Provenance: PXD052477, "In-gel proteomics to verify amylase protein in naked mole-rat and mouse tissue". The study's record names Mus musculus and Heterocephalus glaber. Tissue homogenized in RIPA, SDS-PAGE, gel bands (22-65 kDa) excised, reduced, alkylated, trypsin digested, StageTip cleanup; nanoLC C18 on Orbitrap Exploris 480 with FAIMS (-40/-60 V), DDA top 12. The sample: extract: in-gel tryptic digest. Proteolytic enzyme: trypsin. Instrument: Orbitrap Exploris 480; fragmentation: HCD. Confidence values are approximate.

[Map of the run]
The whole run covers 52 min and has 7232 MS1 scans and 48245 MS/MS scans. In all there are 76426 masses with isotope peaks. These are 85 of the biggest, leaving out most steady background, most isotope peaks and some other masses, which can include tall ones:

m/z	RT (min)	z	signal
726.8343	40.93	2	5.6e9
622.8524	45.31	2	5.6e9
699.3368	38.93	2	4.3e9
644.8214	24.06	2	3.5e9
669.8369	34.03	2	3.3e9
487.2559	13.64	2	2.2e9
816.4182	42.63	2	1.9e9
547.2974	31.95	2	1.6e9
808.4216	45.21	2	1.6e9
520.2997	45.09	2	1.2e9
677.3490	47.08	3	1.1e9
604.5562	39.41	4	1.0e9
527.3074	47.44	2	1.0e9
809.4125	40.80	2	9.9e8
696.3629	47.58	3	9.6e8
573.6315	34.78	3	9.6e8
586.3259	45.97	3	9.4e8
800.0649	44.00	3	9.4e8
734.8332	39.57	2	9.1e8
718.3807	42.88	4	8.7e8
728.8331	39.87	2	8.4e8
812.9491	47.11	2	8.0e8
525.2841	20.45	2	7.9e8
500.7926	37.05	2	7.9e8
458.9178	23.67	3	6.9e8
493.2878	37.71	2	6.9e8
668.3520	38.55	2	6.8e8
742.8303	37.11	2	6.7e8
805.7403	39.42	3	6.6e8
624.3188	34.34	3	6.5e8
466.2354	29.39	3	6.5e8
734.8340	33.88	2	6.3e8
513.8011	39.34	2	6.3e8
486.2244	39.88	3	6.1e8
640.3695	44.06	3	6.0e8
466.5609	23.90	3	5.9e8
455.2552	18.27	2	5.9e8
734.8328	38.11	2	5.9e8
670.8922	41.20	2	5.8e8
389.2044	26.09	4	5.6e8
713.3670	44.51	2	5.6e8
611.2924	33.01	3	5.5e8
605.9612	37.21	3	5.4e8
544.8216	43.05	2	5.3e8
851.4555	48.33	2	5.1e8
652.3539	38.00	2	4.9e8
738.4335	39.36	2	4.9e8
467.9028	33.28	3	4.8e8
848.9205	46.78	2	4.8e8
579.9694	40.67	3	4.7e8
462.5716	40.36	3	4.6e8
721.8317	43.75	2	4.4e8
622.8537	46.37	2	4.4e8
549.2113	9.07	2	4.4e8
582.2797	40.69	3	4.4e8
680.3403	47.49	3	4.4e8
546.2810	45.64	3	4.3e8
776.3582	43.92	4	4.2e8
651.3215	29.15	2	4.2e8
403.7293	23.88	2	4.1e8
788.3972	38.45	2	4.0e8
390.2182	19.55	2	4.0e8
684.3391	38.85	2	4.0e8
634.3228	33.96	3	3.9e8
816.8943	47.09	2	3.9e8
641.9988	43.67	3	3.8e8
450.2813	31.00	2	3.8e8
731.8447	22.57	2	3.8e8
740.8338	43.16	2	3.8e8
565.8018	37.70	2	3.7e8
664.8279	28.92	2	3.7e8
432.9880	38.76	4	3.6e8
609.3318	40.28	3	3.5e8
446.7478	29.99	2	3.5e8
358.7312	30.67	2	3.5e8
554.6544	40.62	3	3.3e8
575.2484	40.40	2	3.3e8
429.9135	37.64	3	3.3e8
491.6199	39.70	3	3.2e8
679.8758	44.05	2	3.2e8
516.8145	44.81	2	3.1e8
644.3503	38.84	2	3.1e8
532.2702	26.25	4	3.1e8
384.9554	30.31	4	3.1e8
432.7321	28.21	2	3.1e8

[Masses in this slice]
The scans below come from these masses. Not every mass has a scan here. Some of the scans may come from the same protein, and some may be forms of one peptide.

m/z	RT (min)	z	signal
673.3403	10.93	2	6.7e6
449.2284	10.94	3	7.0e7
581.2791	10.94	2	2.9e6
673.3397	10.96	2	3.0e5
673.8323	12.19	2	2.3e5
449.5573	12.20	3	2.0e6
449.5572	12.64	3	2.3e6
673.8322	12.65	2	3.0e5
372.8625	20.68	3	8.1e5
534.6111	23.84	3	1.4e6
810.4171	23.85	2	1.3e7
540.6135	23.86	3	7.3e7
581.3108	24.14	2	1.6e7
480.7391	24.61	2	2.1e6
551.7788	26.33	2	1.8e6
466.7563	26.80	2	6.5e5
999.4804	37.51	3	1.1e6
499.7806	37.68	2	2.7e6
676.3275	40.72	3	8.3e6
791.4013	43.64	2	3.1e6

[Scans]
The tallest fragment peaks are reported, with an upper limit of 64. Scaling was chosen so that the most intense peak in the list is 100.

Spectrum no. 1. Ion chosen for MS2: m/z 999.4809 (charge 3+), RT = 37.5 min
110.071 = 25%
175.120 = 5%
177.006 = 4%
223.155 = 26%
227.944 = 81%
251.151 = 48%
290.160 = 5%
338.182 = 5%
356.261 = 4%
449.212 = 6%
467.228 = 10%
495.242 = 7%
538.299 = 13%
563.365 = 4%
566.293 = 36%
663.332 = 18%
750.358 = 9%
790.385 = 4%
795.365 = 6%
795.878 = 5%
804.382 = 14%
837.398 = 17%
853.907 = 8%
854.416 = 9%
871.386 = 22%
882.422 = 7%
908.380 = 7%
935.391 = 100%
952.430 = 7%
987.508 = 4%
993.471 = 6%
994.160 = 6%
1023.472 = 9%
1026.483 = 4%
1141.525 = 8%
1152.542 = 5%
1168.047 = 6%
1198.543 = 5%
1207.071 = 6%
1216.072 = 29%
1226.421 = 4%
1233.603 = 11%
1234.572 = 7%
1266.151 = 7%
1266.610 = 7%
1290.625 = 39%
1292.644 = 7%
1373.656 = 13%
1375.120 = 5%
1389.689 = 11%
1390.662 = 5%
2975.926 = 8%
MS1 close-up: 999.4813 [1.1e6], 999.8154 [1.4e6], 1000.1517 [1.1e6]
Top hit: HLSEVPSC(cam)SVSSISHVGPIADSSPASSSSK (very likely)
Source protein: PHD finger protein 24 isoform X1 (Phf24, A0AAX6SCK2, Heterocephalus glaber)
Fragment annotation:
  935.391 y(10)-NH3
  251.151 b(2)
  1290.625 y(14)
  566.293 b(5)
  1216.072 b(24)++
  223.155 a(2)
  110.071 imm(H)
  663.332 y(7)
  837.398 y(9)
  804.382 b(15)++
  1373.656 y(28)++
  538.299 a(5)
  1233.603 y(13)
  1389.689 y(15)
  467.228 b(4)
  750.358 y(8)
  1023.472 y(11)
  854.416 b(16)++ iso1
  853.907 b(16)++
  495.242 y(5)
  882.422 b(17)++
  952.430 y(10)
  993.471 p-H2O+++
  449.212 b(4)-H2O
  795.365 b(15)-H2O++
  1207.071 b(24)-H2O++
  338.182 b(3)
  987.508 b(19)++

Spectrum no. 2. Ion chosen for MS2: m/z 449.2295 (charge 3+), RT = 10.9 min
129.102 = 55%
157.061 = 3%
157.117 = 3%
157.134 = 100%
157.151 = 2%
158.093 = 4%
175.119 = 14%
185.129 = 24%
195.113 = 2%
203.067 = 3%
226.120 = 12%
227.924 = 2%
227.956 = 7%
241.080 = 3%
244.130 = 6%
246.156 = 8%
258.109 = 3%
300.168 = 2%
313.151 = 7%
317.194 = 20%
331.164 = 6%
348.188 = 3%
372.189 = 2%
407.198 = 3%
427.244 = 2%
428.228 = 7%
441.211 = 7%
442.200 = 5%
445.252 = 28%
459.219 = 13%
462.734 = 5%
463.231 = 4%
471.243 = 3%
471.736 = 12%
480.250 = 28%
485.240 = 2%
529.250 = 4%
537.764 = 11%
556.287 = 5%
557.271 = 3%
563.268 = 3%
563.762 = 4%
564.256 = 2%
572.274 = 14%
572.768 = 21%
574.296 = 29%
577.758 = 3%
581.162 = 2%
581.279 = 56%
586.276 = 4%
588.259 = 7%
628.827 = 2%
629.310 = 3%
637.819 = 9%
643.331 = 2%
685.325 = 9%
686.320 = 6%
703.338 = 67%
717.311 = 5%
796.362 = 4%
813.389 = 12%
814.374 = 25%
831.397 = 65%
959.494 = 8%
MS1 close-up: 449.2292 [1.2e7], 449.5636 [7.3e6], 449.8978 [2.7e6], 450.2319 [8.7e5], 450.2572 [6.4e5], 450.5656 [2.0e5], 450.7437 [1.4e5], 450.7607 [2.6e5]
Top hit: ALSDKQEEQAAR (near certain)
Source protein: PHD finger protein 24 isoform X1 (Phf24, A0AAX6SCK2, Heterocephalus glaber)
Fragment annotation:
  157.134 a(2)
  703.338 y(6)
  831.397 y(7)
  581.279 y(10)++
  574.296 y(5)
  480.250 y(8)++
  445.252 y(4)
  814.374 y(7)-NH3
  185.129 b(2)
  572.768 y(10)-NH3++
  317.194 y(3)
  175.119 y(1)
  572.274 y(10)-H2O++
  459.219 internal SDKQ
  471.736 y(8)-NH3++
  813.389 y(7)-H2O
  537.764 y(9)++
  637.819 y(11)++
  685.325 y(6)-H2O
  959.494 y(8)
  246.156 y(2)
  313.151 internal SDK-H2O
  428.228 y(4)-NH3
  244.130 internal DK
  331.164 internal SDK
  556.287 y(5)-H2O
  529.250 y(9)-NH3++
  158.093 y(1)-NH3
  258.109 internal QE
  629.310 y(11)-NH3++
  557.271 y(5)-NH3
  203.067 internal SD
  407.198 y(7)-H2O++
  471.243 y(8)-H2O++
  372.189 internal DKQ
  300.168 y(3)-NH3
  427.244 y(4)-H2O

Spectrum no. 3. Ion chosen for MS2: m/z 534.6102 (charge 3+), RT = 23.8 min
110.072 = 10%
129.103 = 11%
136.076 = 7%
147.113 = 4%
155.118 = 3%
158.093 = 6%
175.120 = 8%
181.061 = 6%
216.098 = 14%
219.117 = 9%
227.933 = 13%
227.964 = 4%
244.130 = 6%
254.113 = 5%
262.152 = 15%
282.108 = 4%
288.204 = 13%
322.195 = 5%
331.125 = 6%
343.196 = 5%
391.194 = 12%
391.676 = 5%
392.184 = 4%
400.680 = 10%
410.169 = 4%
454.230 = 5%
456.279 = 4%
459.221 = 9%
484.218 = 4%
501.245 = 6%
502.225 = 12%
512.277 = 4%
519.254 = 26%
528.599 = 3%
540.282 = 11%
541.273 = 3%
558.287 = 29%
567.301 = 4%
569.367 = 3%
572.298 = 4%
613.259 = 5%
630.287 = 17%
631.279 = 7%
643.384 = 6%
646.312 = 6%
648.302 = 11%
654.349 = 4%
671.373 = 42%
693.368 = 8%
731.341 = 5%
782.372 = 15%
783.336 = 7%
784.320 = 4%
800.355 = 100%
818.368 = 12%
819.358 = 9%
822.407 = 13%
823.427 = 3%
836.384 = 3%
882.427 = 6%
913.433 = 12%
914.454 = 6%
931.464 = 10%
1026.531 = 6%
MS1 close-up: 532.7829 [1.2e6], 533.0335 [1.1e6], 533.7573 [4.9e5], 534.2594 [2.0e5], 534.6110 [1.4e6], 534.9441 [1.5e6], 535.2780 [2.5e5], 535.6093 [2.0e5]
Top hit: SQDKVLLST(-h2o)EQESR (toss-up); or SQDKVLLSTE(-h2o)QESR (toss-up)
Source protein: PHD finger protein 24 isoform X1 (Phf24, A0AAX6SCK2, Heterocephalus glaber)
Fragment annotation (best match):
  800.355 y(7)-H2O
  671.373 b(6)
  558.287 b(5)
  519.254 y(4)
  630.287 y(5)-H2O
  262.152 y(2)
  216.098 b(2)
  502.225 y(4)-NH3
  913.433 y(8)-H2O
  391.194 y(3)
  818.368 y(7)
  648.302 y(5)
  540.282 b(5)-H2O
  400.680 y(7)-H2O++
  931.464 y(8)
  459.221 b(4)
  175.120 y(1)
  631.279 y(5)-NH3
  244.130 internal DK
  501.245 y(4)-H2O
  158.093 y(1)-NH3
  1026.531 y(9)-H2O
  643.384 a(6)
  331.125 b(3)
  731.341 y(6)
  343.196 internal DKV
  654.349 b(6)-NH3
  456.279 internal DKVL
  572.298 y(10)++
  528.599 p-H2O+++

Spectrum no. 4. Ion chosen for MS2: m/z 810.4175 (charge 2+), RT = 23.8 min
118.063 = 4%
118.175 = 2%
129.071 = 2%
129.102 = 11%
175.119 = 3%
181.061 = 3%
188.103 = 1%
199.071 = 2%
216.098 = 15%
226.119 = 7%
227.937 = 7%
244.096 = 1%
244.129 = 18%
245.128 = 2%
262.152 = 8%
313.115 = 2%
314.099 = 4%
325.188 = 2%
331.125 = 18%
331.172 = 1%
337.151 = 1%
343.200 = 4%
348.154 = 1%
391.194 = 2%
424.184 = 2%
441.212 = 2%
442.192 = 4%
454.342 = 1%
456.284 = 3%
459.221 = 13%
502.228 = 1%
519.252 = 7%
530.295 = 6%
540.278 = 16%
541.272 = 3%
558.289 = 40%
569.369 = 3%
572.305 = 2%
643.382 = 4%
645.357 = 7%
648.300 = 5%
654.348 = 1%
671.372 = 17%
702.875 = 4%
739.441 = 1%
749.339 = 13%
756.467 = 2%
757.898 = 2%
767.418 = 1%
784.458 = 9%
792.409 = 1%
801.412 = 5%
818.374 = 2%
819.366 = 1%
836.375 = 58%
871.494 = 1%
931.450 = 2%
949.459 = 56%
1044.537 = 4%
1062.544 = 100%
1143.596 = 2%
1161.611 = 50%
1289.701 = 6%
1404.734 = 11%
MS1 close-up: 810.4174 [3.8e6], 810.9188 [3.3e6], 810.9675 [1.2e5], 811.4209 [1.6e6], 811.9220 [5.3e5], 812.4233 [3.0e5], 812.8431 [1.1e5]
Top hit: SQDKVLLSTEQESR (near certain)
Source protein: PHD finger protein 24 isoform X1 (Phf24, A0AAX6SCK2, Heterocephalus glaber)
Fragment annotation:
  1062.544 y(9)
  836.375 y(7)
  949.459 y(8)
  1161.611 y(10)
  558.289 b(5)
  244.129 internal DK
  331.125 b(3)
  671.372 b(6)
  540.278 b(5)-H2O
  216.098 b(2)
  459.221 b(4)
  749.339 y(6)
  1404.734 y(12)
  784.458 b(7)
  262.152 y(2)
  645.357 y(11)++
  519.252 y(4)
  1289.701 y(11)
  530.295 a(5)
  801.412 p-H2O++
  648.300 y(5)
  643.382 a(6)
  314.099 b(3)-NH3
  702.875 y(12)++
  343.200 internal DKV
  442.192 b(4)-NH3
  1044.537 y(9)-H2O
  456.284 internal DKVL
  175.119 y(1)
  441.212 b(4)-H2O
  1143.596 y(10)-H2O
  931.450 y(8)-H2O
  572.305 y(10)-H2O++
  313.115 b(3)-H2O
  756.467 a(7)
  199.071 b(2)-NH3
  757.898 y(13)-H2O++
  391.194 y(3)
  871.494 b(8)
  654.348 b(6)-NH3
  188.103 a(2)
  502.228 y(4)-NH3
  454.342 internal KVLL

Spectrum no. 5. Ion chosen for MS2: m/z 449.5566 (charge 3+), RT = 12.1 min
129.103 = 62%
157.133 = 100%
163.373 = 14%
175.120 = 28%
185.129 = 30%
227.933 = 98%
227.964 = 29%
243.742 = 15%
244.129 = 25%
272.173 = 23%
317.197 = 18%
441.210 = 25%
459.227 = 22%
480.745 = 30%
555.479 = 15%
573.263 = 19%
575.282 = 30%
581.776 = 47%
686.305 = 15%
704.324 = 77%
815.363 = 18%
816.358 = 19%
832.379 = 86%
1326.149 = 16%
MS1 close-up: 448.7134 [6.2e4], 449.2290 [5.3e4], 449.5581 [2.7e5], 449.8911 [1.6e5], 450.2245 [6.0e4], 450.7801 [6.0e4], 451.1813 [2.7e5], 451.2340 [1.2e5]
Relative to scan 2, this peptide measures about 0.98 Da heavier. The peaks in common include that scan's b(2), y(1) and y(3). Shifted by that mass, divided by the ion's charge: that scan's y(5) to 575.282, y(6) to 704.324, y(7) to 832.379, y(8)++ to 480.745, y(10)++ to 581.776.
Top hit: ALSDKQEEQ(deam)AAR (near certain)
Source protein: PHD finger protein 24 isoform X1 (Phf24, A0AAX6SCK2, Heterocephalus glaber)
Fragment annotation:
  157.133 a(2)
  832.379 y(7)
  704.324 y(6)
  581.776 y(10)++
  185.129 b(2)
  575.282 y(5)
  480.745 y(8)++
  175.120 y(1)
  244.129 internal DK
  573.263 y(10)-NH3++
  815.363 y(7)-NH3
  317.197 y(3)
  686.305 y(6)-H2O

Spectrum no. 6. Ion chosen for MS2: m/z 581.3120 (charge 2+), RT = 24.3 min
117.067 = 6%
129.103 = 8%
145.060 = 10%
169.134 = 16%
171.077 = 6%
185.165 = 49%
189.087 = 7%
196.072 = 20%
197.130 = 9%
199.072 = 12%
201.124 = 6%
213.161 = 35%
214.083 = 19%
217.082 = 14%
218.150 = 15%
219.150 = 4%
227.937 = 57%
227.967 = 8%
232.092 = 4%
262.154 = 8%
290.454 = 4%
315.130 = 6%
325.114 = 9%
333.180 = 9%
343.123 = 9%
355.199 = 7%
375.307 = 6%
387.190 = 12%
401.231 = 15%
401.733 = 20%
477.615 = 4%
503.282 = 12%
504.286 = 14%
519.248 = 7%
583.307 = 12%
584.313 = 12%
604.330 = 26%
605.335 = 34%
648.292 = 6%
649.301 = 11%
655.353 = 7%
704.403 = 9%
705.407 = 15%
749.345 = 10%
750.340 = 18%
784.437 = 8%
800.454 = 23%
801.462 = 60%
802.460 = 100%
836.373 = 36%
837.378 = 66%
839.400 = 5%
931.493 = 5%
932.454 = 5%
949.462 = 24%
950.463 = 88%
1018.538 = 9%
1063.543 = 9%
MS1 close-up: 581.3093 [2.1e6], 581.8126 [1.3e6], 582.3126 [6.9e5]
Against scan 4, the neutral mass is about 458.21 Da lighter. Recurring here: that scan's y(2), y(4), y(5), y(6), y(7) and y(8). Moved by the same mass: that scan's b(6) to 213.161 (b(2) here).
Top hit: VLLSTEQESR (near certain)
Source protein: PHD finger protein 24 isoform X1 (Phf24, A0AAX6SCK2, Heterocephalus glaber)
Fragment annotation:
  185.165 a(2)
  836.373 y(7)
  213.161 b(2)
  949.462 y(8)
  749.345 y(6)
  262.154 y(2)
  519.248 y(4)
  648.292 y(5)

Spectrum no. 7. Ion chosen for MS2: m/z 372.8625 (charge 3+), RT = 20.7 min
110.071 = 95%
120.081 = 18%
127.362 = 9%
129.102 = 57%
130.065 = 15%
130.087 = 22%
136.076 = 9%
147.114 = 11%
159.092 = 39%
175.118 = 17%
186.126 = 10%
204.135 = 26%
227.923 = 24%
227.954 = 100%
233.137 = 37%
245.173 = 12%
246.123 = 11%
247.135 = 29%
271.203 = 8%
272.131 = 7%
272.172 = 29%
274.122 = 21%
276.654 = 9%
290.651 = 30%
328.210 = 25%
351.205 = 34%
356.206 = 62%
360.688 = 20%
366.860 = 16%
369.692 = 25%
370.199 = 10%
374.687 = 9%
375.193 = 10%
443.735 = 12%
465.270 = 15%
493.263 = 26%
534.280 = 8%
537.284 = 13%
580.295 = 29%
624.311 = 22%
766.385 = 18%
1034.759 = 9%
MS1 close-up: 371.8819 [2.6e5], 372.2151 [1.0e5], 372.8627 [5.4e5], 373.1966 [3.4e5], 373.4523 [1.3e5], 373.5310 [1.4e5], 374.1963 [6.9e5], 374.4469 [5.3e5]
Top hit: RAQHSWFGK (near certain)
Source protein: PHD finger protein 24 isoform X1 (Phf24, A0AAX6SCK2, Heterocephalus glaber)
Fragment annotation:
  110.071 imm(H)
  356.206 b(3)
  129.102 y(1)-H2O
  159.092 imm(W)
  351.205 y(3)
  290.651 b(5)++
  580.295 b(5)
  247.135 b(4)++
  204.135 y(2)
  493.263 b(4)
  328.210 a(3)
  130.087 y(1)-NH3
  624.311 y(5)
  274.122 internal SW
  120.081 imm(F)
  766.385 b(6)
  366.860 p-H2O+++
  465.270 a(4)
  537.284 y(4)
  246.123 internal SW-CO
  147.114 y(1)
  186.126 y(2)-H2O
  374.687 b(6)-H2O++

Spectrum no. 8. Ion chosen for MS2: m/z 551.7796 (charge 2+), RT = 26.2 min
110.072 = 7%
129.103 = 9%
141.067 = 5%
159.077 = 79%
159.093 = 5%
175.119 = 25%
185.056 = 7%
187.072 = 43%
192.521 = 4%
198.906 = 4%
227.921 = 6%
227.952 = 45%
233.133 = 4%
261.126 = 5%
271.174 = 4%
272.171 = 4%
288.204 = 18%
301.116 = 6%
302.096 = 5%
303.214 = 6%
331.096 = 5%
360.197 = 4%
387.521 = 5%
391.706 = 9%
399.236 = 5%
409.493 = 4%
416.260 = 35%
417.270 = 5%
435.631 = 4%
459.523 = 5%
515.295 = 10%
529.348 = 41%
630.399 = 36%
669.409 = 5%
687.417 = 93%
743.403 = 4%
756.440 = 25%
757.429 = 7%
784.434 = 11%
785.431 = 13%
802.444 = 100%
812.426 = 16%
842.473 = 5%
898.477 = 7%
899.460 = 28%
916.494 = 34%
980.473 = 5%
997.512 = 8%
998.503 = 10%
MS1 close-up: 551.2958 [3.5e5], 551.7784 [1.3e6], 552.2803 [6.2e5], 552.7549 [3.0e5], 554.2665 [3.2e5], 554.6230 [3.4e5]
Top hit: EGNEKEIQR (likely)
Source protein: Phosphatidylinositol 3-kinase regulatory subunit alpha (Pik3r1, P26450, Mus musculus), if the peptide is right
Fragment annotation:
  802.444 y(6)
  159.077 a(2)
  187.072 b(2)
  416.260 y(3)
  916.494 y(7)
  899.460 y(7)-NH3
  175.119 y(1)
  784.434 y(6)-H2O
  898.477 y(7)-H2O
  301.116 b(3)
  399.236 y(3)-NH3

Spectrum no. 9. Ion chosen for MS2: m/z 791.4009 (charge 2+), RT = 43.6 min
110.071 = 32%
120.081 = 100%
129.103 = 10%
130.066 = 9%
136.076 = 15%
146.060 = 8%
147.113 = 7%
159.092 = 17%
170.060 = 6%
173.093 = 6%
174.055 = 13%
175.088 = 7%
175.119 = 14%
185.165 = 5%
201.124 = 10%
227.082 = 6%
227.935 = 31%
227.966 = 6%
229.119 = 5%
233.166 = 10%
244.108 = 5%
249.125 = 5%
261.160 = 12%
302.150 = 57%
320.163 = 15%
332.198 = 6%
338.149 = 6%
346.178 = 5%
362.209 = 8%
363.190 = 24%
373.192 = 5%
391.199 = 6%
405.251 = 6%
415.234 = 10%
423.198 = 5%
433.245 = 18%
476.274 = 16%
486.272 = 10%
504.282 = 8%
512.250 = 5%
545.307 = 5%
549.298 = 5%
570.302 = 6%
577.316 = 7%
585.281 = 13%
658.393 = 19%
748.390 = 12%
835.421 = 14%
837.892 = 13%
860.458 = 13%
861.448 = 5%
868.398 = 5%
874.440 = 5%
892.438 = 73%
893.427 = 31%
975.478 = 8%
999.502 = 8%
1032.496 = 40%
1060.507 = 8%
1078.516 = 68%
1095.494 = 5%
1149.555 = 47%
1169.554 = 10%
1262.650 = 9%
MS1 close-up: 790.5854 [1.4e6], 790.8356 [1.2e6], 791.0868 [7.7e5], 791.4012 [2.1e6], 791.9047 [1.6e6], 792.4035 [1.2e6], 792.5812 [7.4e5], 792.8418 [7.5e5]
Top hit: ATFLAWGSGNTISEK (near certain)
Source protein: PHD finger protein 24 isoform X1 (Phf24, A0AAX6SCK2, Heterocephalus glaber)
Fragment annotation:
  120.081 imm(F)
  892.438 y(9)
  1078.516 y(10)
  302.150 b(3)-H2O
  1149.555 y(11)
  363.190 y(3)
  433.245 b(4)
  159.092 imm(W)
  476.274 y(4)
  320.163 b(3)
  835.421 y(8)
  748.390 y(7)
  261.160 internal FL
  201.124 internal IS
  129.103 y(1)-H2O
  233.166 internal FL-CO
  486.272 b(5)-H2O
  415.234 b(4)-H2O
  1262.650 y(12)
  504.282 b(5)
  362.209 internal TFL
  1060.507 y(10)-H2O
  147.113 y(1)
  577.316 y(5)
  332.198 internal FLA
  173.093 b(2)
  405.251 a(4)
  249.125 internal TF
  874.440 y(9)-H2O
  244.108 internal WG

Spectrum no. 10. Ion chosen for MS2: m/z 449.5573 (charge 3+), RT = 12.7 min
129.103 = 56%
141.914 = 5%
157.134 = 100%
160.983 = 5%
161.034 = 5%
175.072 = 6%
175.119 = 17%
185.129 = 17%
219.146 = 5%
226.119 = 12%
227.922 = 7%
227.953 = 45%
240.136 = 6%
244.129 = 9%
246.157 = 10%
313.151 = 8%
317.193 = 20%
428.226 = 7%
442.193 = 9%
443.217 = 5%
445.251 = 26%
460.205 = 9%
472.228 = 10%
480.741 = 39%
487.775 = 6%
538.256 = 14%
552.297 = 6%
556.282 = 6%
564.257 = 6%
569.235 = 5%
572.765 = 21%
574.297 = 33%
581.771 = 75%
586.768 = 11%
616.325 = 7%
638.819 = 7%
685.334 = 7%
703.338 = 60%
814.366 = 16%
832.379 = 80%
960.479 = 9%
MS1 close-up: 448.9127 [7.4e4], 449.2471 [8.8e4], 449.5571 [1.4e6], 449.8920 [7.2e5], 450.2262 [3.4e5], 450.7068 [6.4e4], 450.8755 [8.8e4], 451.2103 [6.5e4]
The same precursor as scan 5. A modification may sit on another residue here, which would move the fragments between the two sites. Shared peaks include scan 5's b(2), y(1), y(3), y(7), y(8)++ and y(10)++.
Top hit: ALSDKQ(deam)EEQAAR (near certain)
Source protein: PHD finger protein 24 isoform X1 (Phf24, A0AAX6SCK2, Heterocephalus glaber)
Fragment annotation:
  157.134 a(2)
  832.379 y(7)
  581.771 y(10)++
  703.338 y(6)
  480.741 y(8)++
  574.297 y(5)
  445.251 y(4)
  572.765 y(10)-H2O++
  317.193 y(3)
  175.119 y(1)
  185.129 b(2)
  814.366 y(7)-H2O
  538.256 y(9)++
  472.228 y(8)-NH3++
  246.157 y(2)
  244.129 internal DK
  960.479 y(8)
  460.205 internal SDKQ(deam)
  685.334 y(6)-H2O
  428.226 y(4)-NH3
  556.282 y(5)-H2O

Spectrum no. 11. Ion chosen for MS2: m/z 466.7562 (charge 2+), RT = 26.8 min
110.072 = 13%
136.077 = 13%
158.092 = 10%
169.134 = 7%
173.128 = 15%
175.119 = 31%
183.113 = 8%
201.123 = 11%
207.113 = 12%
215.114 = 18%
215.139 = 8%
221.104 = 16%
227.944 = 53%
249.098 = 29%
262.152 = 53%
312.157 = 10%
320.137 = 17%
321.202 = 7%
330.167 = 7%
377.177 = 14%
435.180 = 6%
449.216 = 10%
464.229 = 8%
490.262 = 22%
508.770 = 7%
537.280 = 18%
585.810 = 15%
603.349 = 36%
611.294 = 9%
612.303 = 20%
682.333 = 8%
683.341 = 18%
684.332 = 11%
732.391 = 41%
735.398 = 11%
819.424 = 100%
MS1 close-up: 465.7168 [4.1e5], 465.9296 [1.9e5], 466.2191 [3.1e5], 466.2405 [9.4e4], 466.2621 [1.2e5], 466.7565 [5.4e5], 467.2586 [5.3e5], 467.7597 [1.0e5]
Top hit: ISEIIDSR (near certain)
Source protein: Phosphatidylinositol 3-kinase regulatory subunit alpha (Pik3r1, P26450, Mus musculus)
Fragment annotation:
  819.424 y(7)
  262.152 y(2)
  732.391 y(6)
  603.349 y(5)
  175.119 y(1)
  490.262 y(4)
  173.128 a(2)
  377.177 y(3)
  201.123 b(2)
  312.157 b(3)-H2O
  158.092 y(1)-NH3
  183.113 b(2)-H2O
  330.167 b(3)

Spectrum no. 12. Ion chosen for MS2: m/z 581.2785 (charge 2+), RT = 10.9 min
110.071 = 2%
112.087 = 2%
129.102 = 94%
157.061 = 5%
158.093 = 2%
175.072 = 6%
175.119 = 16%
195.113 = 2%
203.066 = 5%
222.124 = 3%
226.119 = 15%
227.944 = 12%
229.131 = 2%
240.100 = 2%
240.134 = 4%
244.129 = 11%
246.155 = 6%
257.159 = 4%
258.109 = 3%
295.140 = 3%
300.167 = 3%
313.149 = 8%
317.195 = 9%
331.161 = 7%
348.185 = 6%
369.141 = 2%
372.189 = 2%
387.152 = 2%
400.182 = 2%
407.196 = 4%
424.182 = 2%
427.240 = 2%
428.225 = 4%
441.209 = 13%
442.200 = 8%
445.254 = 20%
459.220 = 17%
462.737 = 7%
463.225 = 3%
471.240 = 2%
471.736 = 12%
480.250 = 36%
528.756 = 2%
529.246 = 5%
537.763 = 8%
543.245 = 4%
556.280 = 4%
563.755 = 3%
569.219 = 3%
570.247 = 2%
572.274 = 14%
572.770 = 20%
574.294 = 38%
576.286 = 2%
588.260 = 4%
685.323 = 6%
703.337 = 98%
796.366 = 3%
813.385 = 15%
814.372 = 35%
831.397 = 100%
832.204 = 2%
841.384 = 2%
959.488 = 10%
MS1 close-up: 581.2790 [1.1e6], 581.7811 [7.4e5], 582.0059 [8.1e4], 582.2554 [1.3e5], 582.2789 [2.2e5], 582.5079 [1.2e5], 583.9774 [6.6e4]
Relative to scan 2, this peptide measures about 184.12 Da lighter. The two peak together, so the shorter may have broken off the longer in the ion source. Shared peaks include scan 2's y(3), y(4), y(5), y(6), y(7), y(8), y(8)++ and y(9)++.
Top hit: SDKQEEQAAR (near certain)
Source protein: PHD finger protein 24 isoform X1 (Phf24, A0AAX6SCK2, Heterocephalus glaber)
Fragment annotation:
  831.397 y(7)
  703.337 y(6)
  574.294 y(5)
  480.250 y(8)++
  814.372 y(7)-NH3
  572.770 p-NH3++
  445.254 y(4)
  459.220 b(4)
  175.119 y(1)
  813.385 y(7)-H2O
  572.274 p-H2O++
  441.209 b(4)-H2O
  471.736 y(8)-NH3++
  244.129 internal DK
  959.488 y(8)
  317.195 y(3)
  313.149 b(3)-H2O
  537.763 y(9)++
  331.161 b(3)
  175.072 a(2)
  685.323 y(6)-H2O
  246.155 y(2)
  529.246 y(9)-NH3++
  203.066 b(2)
  556.280 y(5)-H2O
  588.260 b(5)
  257.159 internal KQ
  407.196 y(7)-H2O++
  428.225 y(4)-NH3
  258.109 internal QE
  300.167 y(3)-NH3
  369.141 internal QEE-H2O
  471.240 y(8)-H2O++
  240.100 internal QE-H2O
  570.247 b(5)-H2O
  387.152 internal QEE
  372.189 internal DKQ
  528.756 y(9)-H2O++
  400.182 internal EQAA
  158.093 y(1)-NH3
  112.087 imm(R-NH3)
  427.240 y(4)-H2O
  229.131 y(2)-NH3

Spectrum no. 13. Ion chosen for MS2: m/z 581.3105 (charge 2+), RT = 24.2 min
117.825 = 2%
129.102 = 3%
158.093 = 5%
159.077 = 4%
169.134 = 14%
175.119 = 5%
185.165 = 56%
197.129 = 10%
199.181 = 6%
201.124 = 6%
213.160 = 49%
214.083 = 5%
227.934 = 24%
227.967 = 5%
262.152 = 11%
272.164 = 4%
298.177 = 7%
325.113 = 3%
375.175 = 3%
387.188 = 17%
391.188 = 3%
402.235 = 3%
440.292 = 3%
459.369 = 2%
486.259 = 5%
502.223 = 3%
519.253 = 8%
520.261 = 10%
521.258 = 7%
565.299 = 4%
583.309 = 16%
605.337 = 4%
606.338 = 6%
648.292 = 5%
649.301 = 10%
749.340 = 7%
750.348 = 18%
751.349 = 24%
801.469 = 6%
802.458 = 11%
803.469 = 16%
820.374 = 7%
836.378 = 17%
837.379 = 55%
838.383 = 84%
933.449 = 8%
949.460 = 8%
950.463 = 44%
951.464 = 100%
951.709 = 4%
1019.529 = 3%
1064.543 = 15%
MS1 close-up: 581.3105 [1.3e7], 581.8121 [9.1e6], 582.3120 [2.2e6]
Same precursor as scan 6 and at about the same time. The peaks in common include scan 6's b(2), y(2), y(4), y(5), y(6), y(7) and y(8).
Top hit: VLLSTEQESR (near certain)
Source protein: PHD finger protein 24 isoform X1 (Phf24, A0AAX6SCK2, Heterocephalus glaber)
Fragment annotation:
  185.165 a(2)
  213.160 b(2)
  836.378 y(7)
  262.152 y(2)
  949.460 y(8)
  519.253 y(4)
  749.340 y(6)
  648.292 y(5)
  175.119 y(1)
  158.093 y(1)-NH3
  502.223 y(4)-NH3
  375.175 y(6)++

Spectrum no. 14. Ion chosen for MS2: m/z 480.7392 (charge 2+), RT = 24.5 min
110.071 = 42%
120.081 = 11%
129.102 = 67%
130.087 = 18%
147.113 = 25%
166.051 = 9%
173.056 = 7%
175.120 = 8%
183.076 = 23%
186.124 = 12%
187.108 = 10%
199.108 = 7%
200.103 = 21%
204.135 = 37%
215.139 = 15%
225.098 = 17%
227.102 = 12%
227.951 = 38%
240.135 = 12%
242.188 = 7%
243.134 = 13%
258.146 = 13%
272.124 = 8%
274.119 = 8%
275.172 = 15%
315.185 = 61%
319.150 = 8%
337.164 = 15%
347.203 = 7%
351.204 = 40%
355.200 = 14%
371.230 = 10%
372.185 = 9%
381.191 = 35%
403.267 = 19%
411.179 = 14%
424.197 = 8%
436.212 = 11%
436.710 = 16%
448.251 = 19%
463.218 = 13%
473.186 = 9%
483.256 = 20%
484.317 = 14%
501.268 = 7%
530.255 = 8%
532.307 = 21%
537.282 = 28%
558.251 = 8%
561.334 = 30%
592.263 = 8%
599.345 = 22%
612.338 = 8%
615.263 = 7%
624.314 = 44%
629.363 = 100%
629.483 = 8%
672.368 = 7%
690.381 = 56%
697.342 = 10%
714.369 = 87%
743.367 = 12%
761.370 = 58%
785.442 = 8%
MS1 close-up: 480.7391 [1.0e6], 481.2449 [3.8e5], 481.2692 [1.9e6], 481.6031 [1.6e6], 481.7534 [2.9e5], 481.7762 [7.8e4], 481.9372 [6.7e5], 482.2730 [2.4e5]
Against scan 7, this peptide measures about 156.10 Da lighter. The peaks in common include scan 7's y(1), y(2), y(3), y(4) and y(5). Moved by the same mass: that scan's b(3) to 200.103 (b(2) here), b(4) to 337.164 (b(3) here), b(5) to 424.197 (b(4) here).
Top hit: AQHSWFGK (near certain)
Source protein: PHD finger protein 24 isoform X1 (Phf24, A0AAX6SCK2, Heterocephalus glaber)
Fragment annotation:
  129.102 y(1)-H2O
  761.370 y(6)
  624.314 y(5)
  110.071 imm(H)
  351.204 y(3)
  204.135 y(2)
  381.191 y(6)++
  537.282 y(4)
  147.113 y(1)
  183.076 b(2)-NH3
  200.103 b(2)
  130.087 y(1)-NH3
  436.710 y(7)-NH3++
  337.164 b(3)
  411.179 internal HSW
  743.367 y(6)-H2O
  186.124 y(2)-H2O
  120.081 imm(F)
  436.212 y(7)-H2O++
  187.108 y(2)-NH3
  372.185 y(6)-H2O++
  319.150 b(3)-H2O
  424.197 b(4)
  592.263 b(5)-H2O
Further peaks fit a co-eluting peptide: KLELDDVPEKQK, charge 3, m/z 481.27; its peaks: b(2) 242.188, y(2) 275.172, b(3) 371.230, y(3) 403.267, b(4) 484.317, y(4) 532.307, b(5) 599.345, y(5) 629.363, b(6) 714.369

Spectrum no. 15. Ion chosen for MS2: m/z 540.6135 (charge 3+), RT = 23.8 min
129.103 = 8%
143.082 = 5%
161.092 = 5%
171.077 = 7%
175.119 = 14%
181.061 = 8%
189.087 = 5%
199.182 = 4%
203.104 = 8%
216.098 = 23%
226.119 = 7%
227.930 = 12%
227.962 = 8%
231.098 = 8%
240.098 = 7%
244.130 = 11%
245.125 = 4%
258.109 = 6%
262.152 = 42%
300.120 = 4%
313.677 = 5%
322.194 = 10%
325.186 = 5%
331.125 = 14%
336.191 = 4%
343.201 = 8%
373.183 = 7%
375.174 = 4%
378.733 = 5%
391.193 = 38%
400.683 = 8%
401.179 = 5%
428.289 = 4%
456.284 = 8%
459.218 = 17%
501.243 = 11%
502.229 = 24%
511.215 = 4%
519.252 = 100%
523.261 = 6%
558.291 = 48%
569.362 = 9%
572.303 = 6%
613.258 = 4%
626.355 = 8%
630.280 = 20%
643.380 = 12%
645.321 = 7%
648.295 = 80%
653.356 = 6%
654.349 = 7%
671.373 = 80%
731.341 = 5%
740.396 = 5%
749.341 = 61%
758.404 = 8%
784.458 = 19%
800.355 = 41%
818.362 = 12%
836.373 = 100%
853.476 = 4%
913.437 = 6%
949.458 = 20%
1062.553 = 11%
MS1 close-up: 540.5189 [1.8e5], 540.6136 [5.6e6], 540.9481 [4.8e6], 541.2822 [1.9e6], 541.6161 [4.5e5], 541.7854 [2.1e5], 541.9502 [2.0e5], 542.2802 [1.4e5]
Same neutral mass as scan 4, in a different charge state and at about the same time. Recurring here: that scan's y(1), y(2), y(3), y(4), y(5), y(6), y(7) and y(8).
Top hit: SQDKVLLSTEQESR (near certain)
Source protein: PHD finger protein 24 isoform X1 (Phf24, A0AAX6SCK2, Heterocephalus glaber)
Fragment annotation:
  836.373 y(7)
  519.252 y(4)
  648.295 y(5)
  671.373 b(6)
  749.341 y(6)
  558.291 b(5)
  262.152 y(2)
  391.193 y(3)
  502.229 y(4)-NH3
  216.098 b(2)
  630.280 y(5)-H2O
  949.458 y(8)
  784.458 b(7)
  459.218 b(4)
  175.119 y(1)
  331.125 b(3)
  818.362 y(7)-H2O
  643.380 a(6)
  244.130 internal DK
  501.243 y(4)-H2O
  456.284 internal DKVL
  203.104 internal TE-CO
  231.098 internal TE
  171.077 internal ST-H2O
  240.098 internal EQ-H2O
  373.183 y(3)-H2O
  654.349 b(6)-NH3
  653.356 b(6)-H2O
  572.303 y(10)-H2O++
  258.109 internal EQ
  523.261 y(9)-NH3++
  189.087 internal ST
  161.092 internal ST-CO
  853.476 b(8)-H2O
  245.125 y(2)-NH3
  336.191 b(6)++
  375.174 y(6)++

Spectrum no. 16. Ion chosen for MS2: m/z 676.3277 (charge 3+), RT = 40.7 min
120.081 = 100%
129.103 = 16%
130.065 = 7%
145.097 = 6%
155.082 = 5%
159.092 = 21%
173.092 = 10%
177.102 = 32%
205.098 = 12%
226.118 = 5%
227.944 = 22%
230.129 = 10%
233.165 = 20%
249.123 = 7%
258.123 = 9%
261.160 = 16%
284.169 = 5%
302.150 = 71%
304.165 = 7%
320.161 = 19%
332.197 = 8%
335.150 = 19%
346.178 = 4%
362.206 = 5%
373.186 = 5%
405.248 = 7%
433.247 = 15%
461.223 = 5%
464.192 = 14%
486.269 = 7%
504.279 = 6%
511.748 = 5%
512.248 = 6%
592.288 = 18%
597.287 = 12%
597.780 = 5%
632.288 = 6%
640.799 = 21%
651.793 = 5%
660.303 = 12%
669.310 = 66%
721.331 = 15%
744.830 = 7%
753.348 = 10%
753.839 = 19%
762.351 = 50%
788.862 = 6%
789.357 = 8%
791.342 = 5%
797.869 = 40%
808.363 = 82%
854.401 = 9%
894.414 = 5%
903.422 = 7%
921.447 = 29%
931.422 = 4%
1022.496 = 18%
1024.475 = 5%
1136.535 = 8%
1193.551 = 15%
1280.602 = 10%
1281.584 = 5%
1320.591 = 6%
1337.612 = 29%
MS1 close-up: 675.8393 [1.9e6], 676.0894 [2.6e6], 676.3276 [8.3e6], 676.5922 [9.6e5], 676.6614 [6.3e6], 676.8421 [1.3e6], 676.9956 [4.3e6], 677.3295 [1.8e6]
Against scan 9, this peptide measures about 445.17 Da heavier. Recurring here: that scan's b(2), b(3), b(4) and b(5). Moved by the same mass: that scan's y(1) to 592.288 (y(4) here), y(3) to 808.363 (y(6) here), y(4) to 921.447 (y(7) here), y(5) to 1022.496 (y(8) here), y(7) to 1193.551 (y(10) here).
Top hit: ATFLAWGSGNTISEKEC(cam)R (near certain)
Source protein: PHD finger protein 24 isoform X1 (Phf24, A0AAX6SCK2, Heterocephalus glaber)
Fragment annotation:
  120.081 imm(F)
  808.363 y(6)
  302.150 b(3)-H2O
  669.310 y(12)++
  762.351 y(13)++
  797.869 y(14)++
  921.447 y(7)
  1337.612 y(12)
  159.092 imm(W)
  640.799 y(11)++
  233.165 internal FL-CO
  320.161 b(3)
  753.839 y(13)-NH3++
  335.150 y(2)
  1022.496 y(8)
  592.288 y(4)
  261.160 internal FL
  1193.551 y(10)
  433.247 b(4)
  721.331 y(5)
  464.192 y(3)
  660.303 y(12)-H2O++
  597.287 y(10)++
  1280.602 y(11)
  753.348 y(13)-H2O++
  230.129 internal AW-CO
  173.092 b(2)
  258.123 internal AW
  332.197 internal FLA
  1136.535 y(9)
  789.357 y(14)-NH3++
  486.269 b(5)-H2O
  249.123 internal TF
  405.248 a(4)
  504.279 b(5)
  145.097 a(2)
  1320.591 y(12)-NH3
  512.248 y(8)++ iso1
  788.862 y(14)-H2O++
  632.288 y(11)-NH3++
  511.748 y(8)++
  791.342 y(6)-NH3
  461.223 y(7)++
  362.206 internal TFL
  155.082 b(2)-H2O

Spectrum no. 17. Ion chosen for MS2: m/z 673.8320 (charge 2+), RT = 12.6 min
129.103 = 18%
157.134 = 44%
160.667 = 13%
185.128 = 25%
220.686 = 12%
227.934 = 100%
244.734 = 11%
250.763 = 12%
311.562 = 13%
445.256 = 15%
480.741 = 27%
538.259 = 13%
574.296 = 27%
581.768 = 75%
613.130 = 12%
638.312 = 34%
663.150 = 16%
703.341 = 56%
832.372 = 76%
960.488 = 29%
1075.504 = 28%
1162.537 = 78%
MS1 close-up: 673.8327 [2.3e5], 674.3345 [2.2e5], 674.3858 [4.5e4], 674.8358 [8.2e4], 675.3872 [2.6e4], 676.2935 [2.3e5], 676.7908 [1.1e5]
The same neutral mass as scan 10, in a different charge state and at about the same time. The peaks in common include that scan's y(4), y(5), y(6), y(7), y(8), y(8)++, y(9)++ and y(10)++.
Top hit: ALSDKQ(deam)EEQAAR (near certain)
Source protein: PHD finger protein 24 isoform X1 (Phf24, A0AAX6SCK2, Heterocephalus glaber)
Fragment annotation:
  1162.537 y(10)
  832.372 y(7)
  581.768 y(10)++
  703.341 y(6)
  157.134 a(2)
  638.312 y(11)++
  960.488 y(8)
  1075.504 y(9)
  480.741 y(8)++
  574.296 y(5)
  185.128 b(2)
  445.256 y(4)
  538.259 y(9)++

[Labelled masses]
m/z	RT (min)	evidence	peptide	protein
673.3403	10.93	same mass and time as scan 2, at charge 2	ALSDKQEEQAAR	Phf24
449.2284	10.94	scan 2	ALSDKQEEQAAR	Phf24
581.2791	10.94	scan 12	SDKQEEQAAR	Phf24
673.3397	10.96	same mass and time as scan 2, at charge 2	ALSDKQEEQAAR	Phf24
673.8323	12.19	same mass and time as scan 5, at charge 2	ALSDKQEEQ(deam)AAR	Phf24
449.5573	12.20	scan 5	ALSDKQEEQ(deam)AAR	Phf24
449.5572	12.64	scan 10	ALSDKQ(deam)EEQAAR	Phf24
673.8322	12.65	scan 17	ALSDKQ(deam)EEQAAR	Phf24
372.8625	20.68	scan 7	RAQHSWFGK	Phf24
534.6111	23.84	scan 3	SQDKVLLST(-h2o)EQESR (site uncertain)	Phf24
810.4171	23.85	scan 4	SQDKVLLSTEQESR	Phf24
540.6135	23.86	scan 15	SQDKVLLSTEQESR	Phf24
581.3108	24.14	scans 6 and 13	VLLSTEQESR	Phf24
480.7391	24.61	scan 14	AQHSWFGK	Phf24
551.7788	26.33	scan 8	EGNEKEIQR (uncertain)	Pik3r1, if the peptide is right
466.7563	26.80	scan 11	ISEIIDSR	Pik3r1
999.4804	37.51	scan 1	HLSEVPSC(cam)SVSSISHVGPIADSSPASSSSK	Phf24
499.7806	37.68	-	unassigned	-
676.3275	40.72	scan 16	ATFLAWGSGNTISEKEC(cam)R	Phf24
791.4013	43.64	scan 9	ATFLAWGSGNTISEK	Phf24

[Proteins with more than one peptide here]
- Scans 1, 2, 3, 4, 5, 6, 7, 9, 10, 12, 13, 14, 15, 16 and 17: 9 peptides of PHD finger protein 24 isoform X1 (Phf24, A0AAX6SCK2, Heterocephalus glaber). These scans cover residues 239-250 and 300-370 of its 401 residues.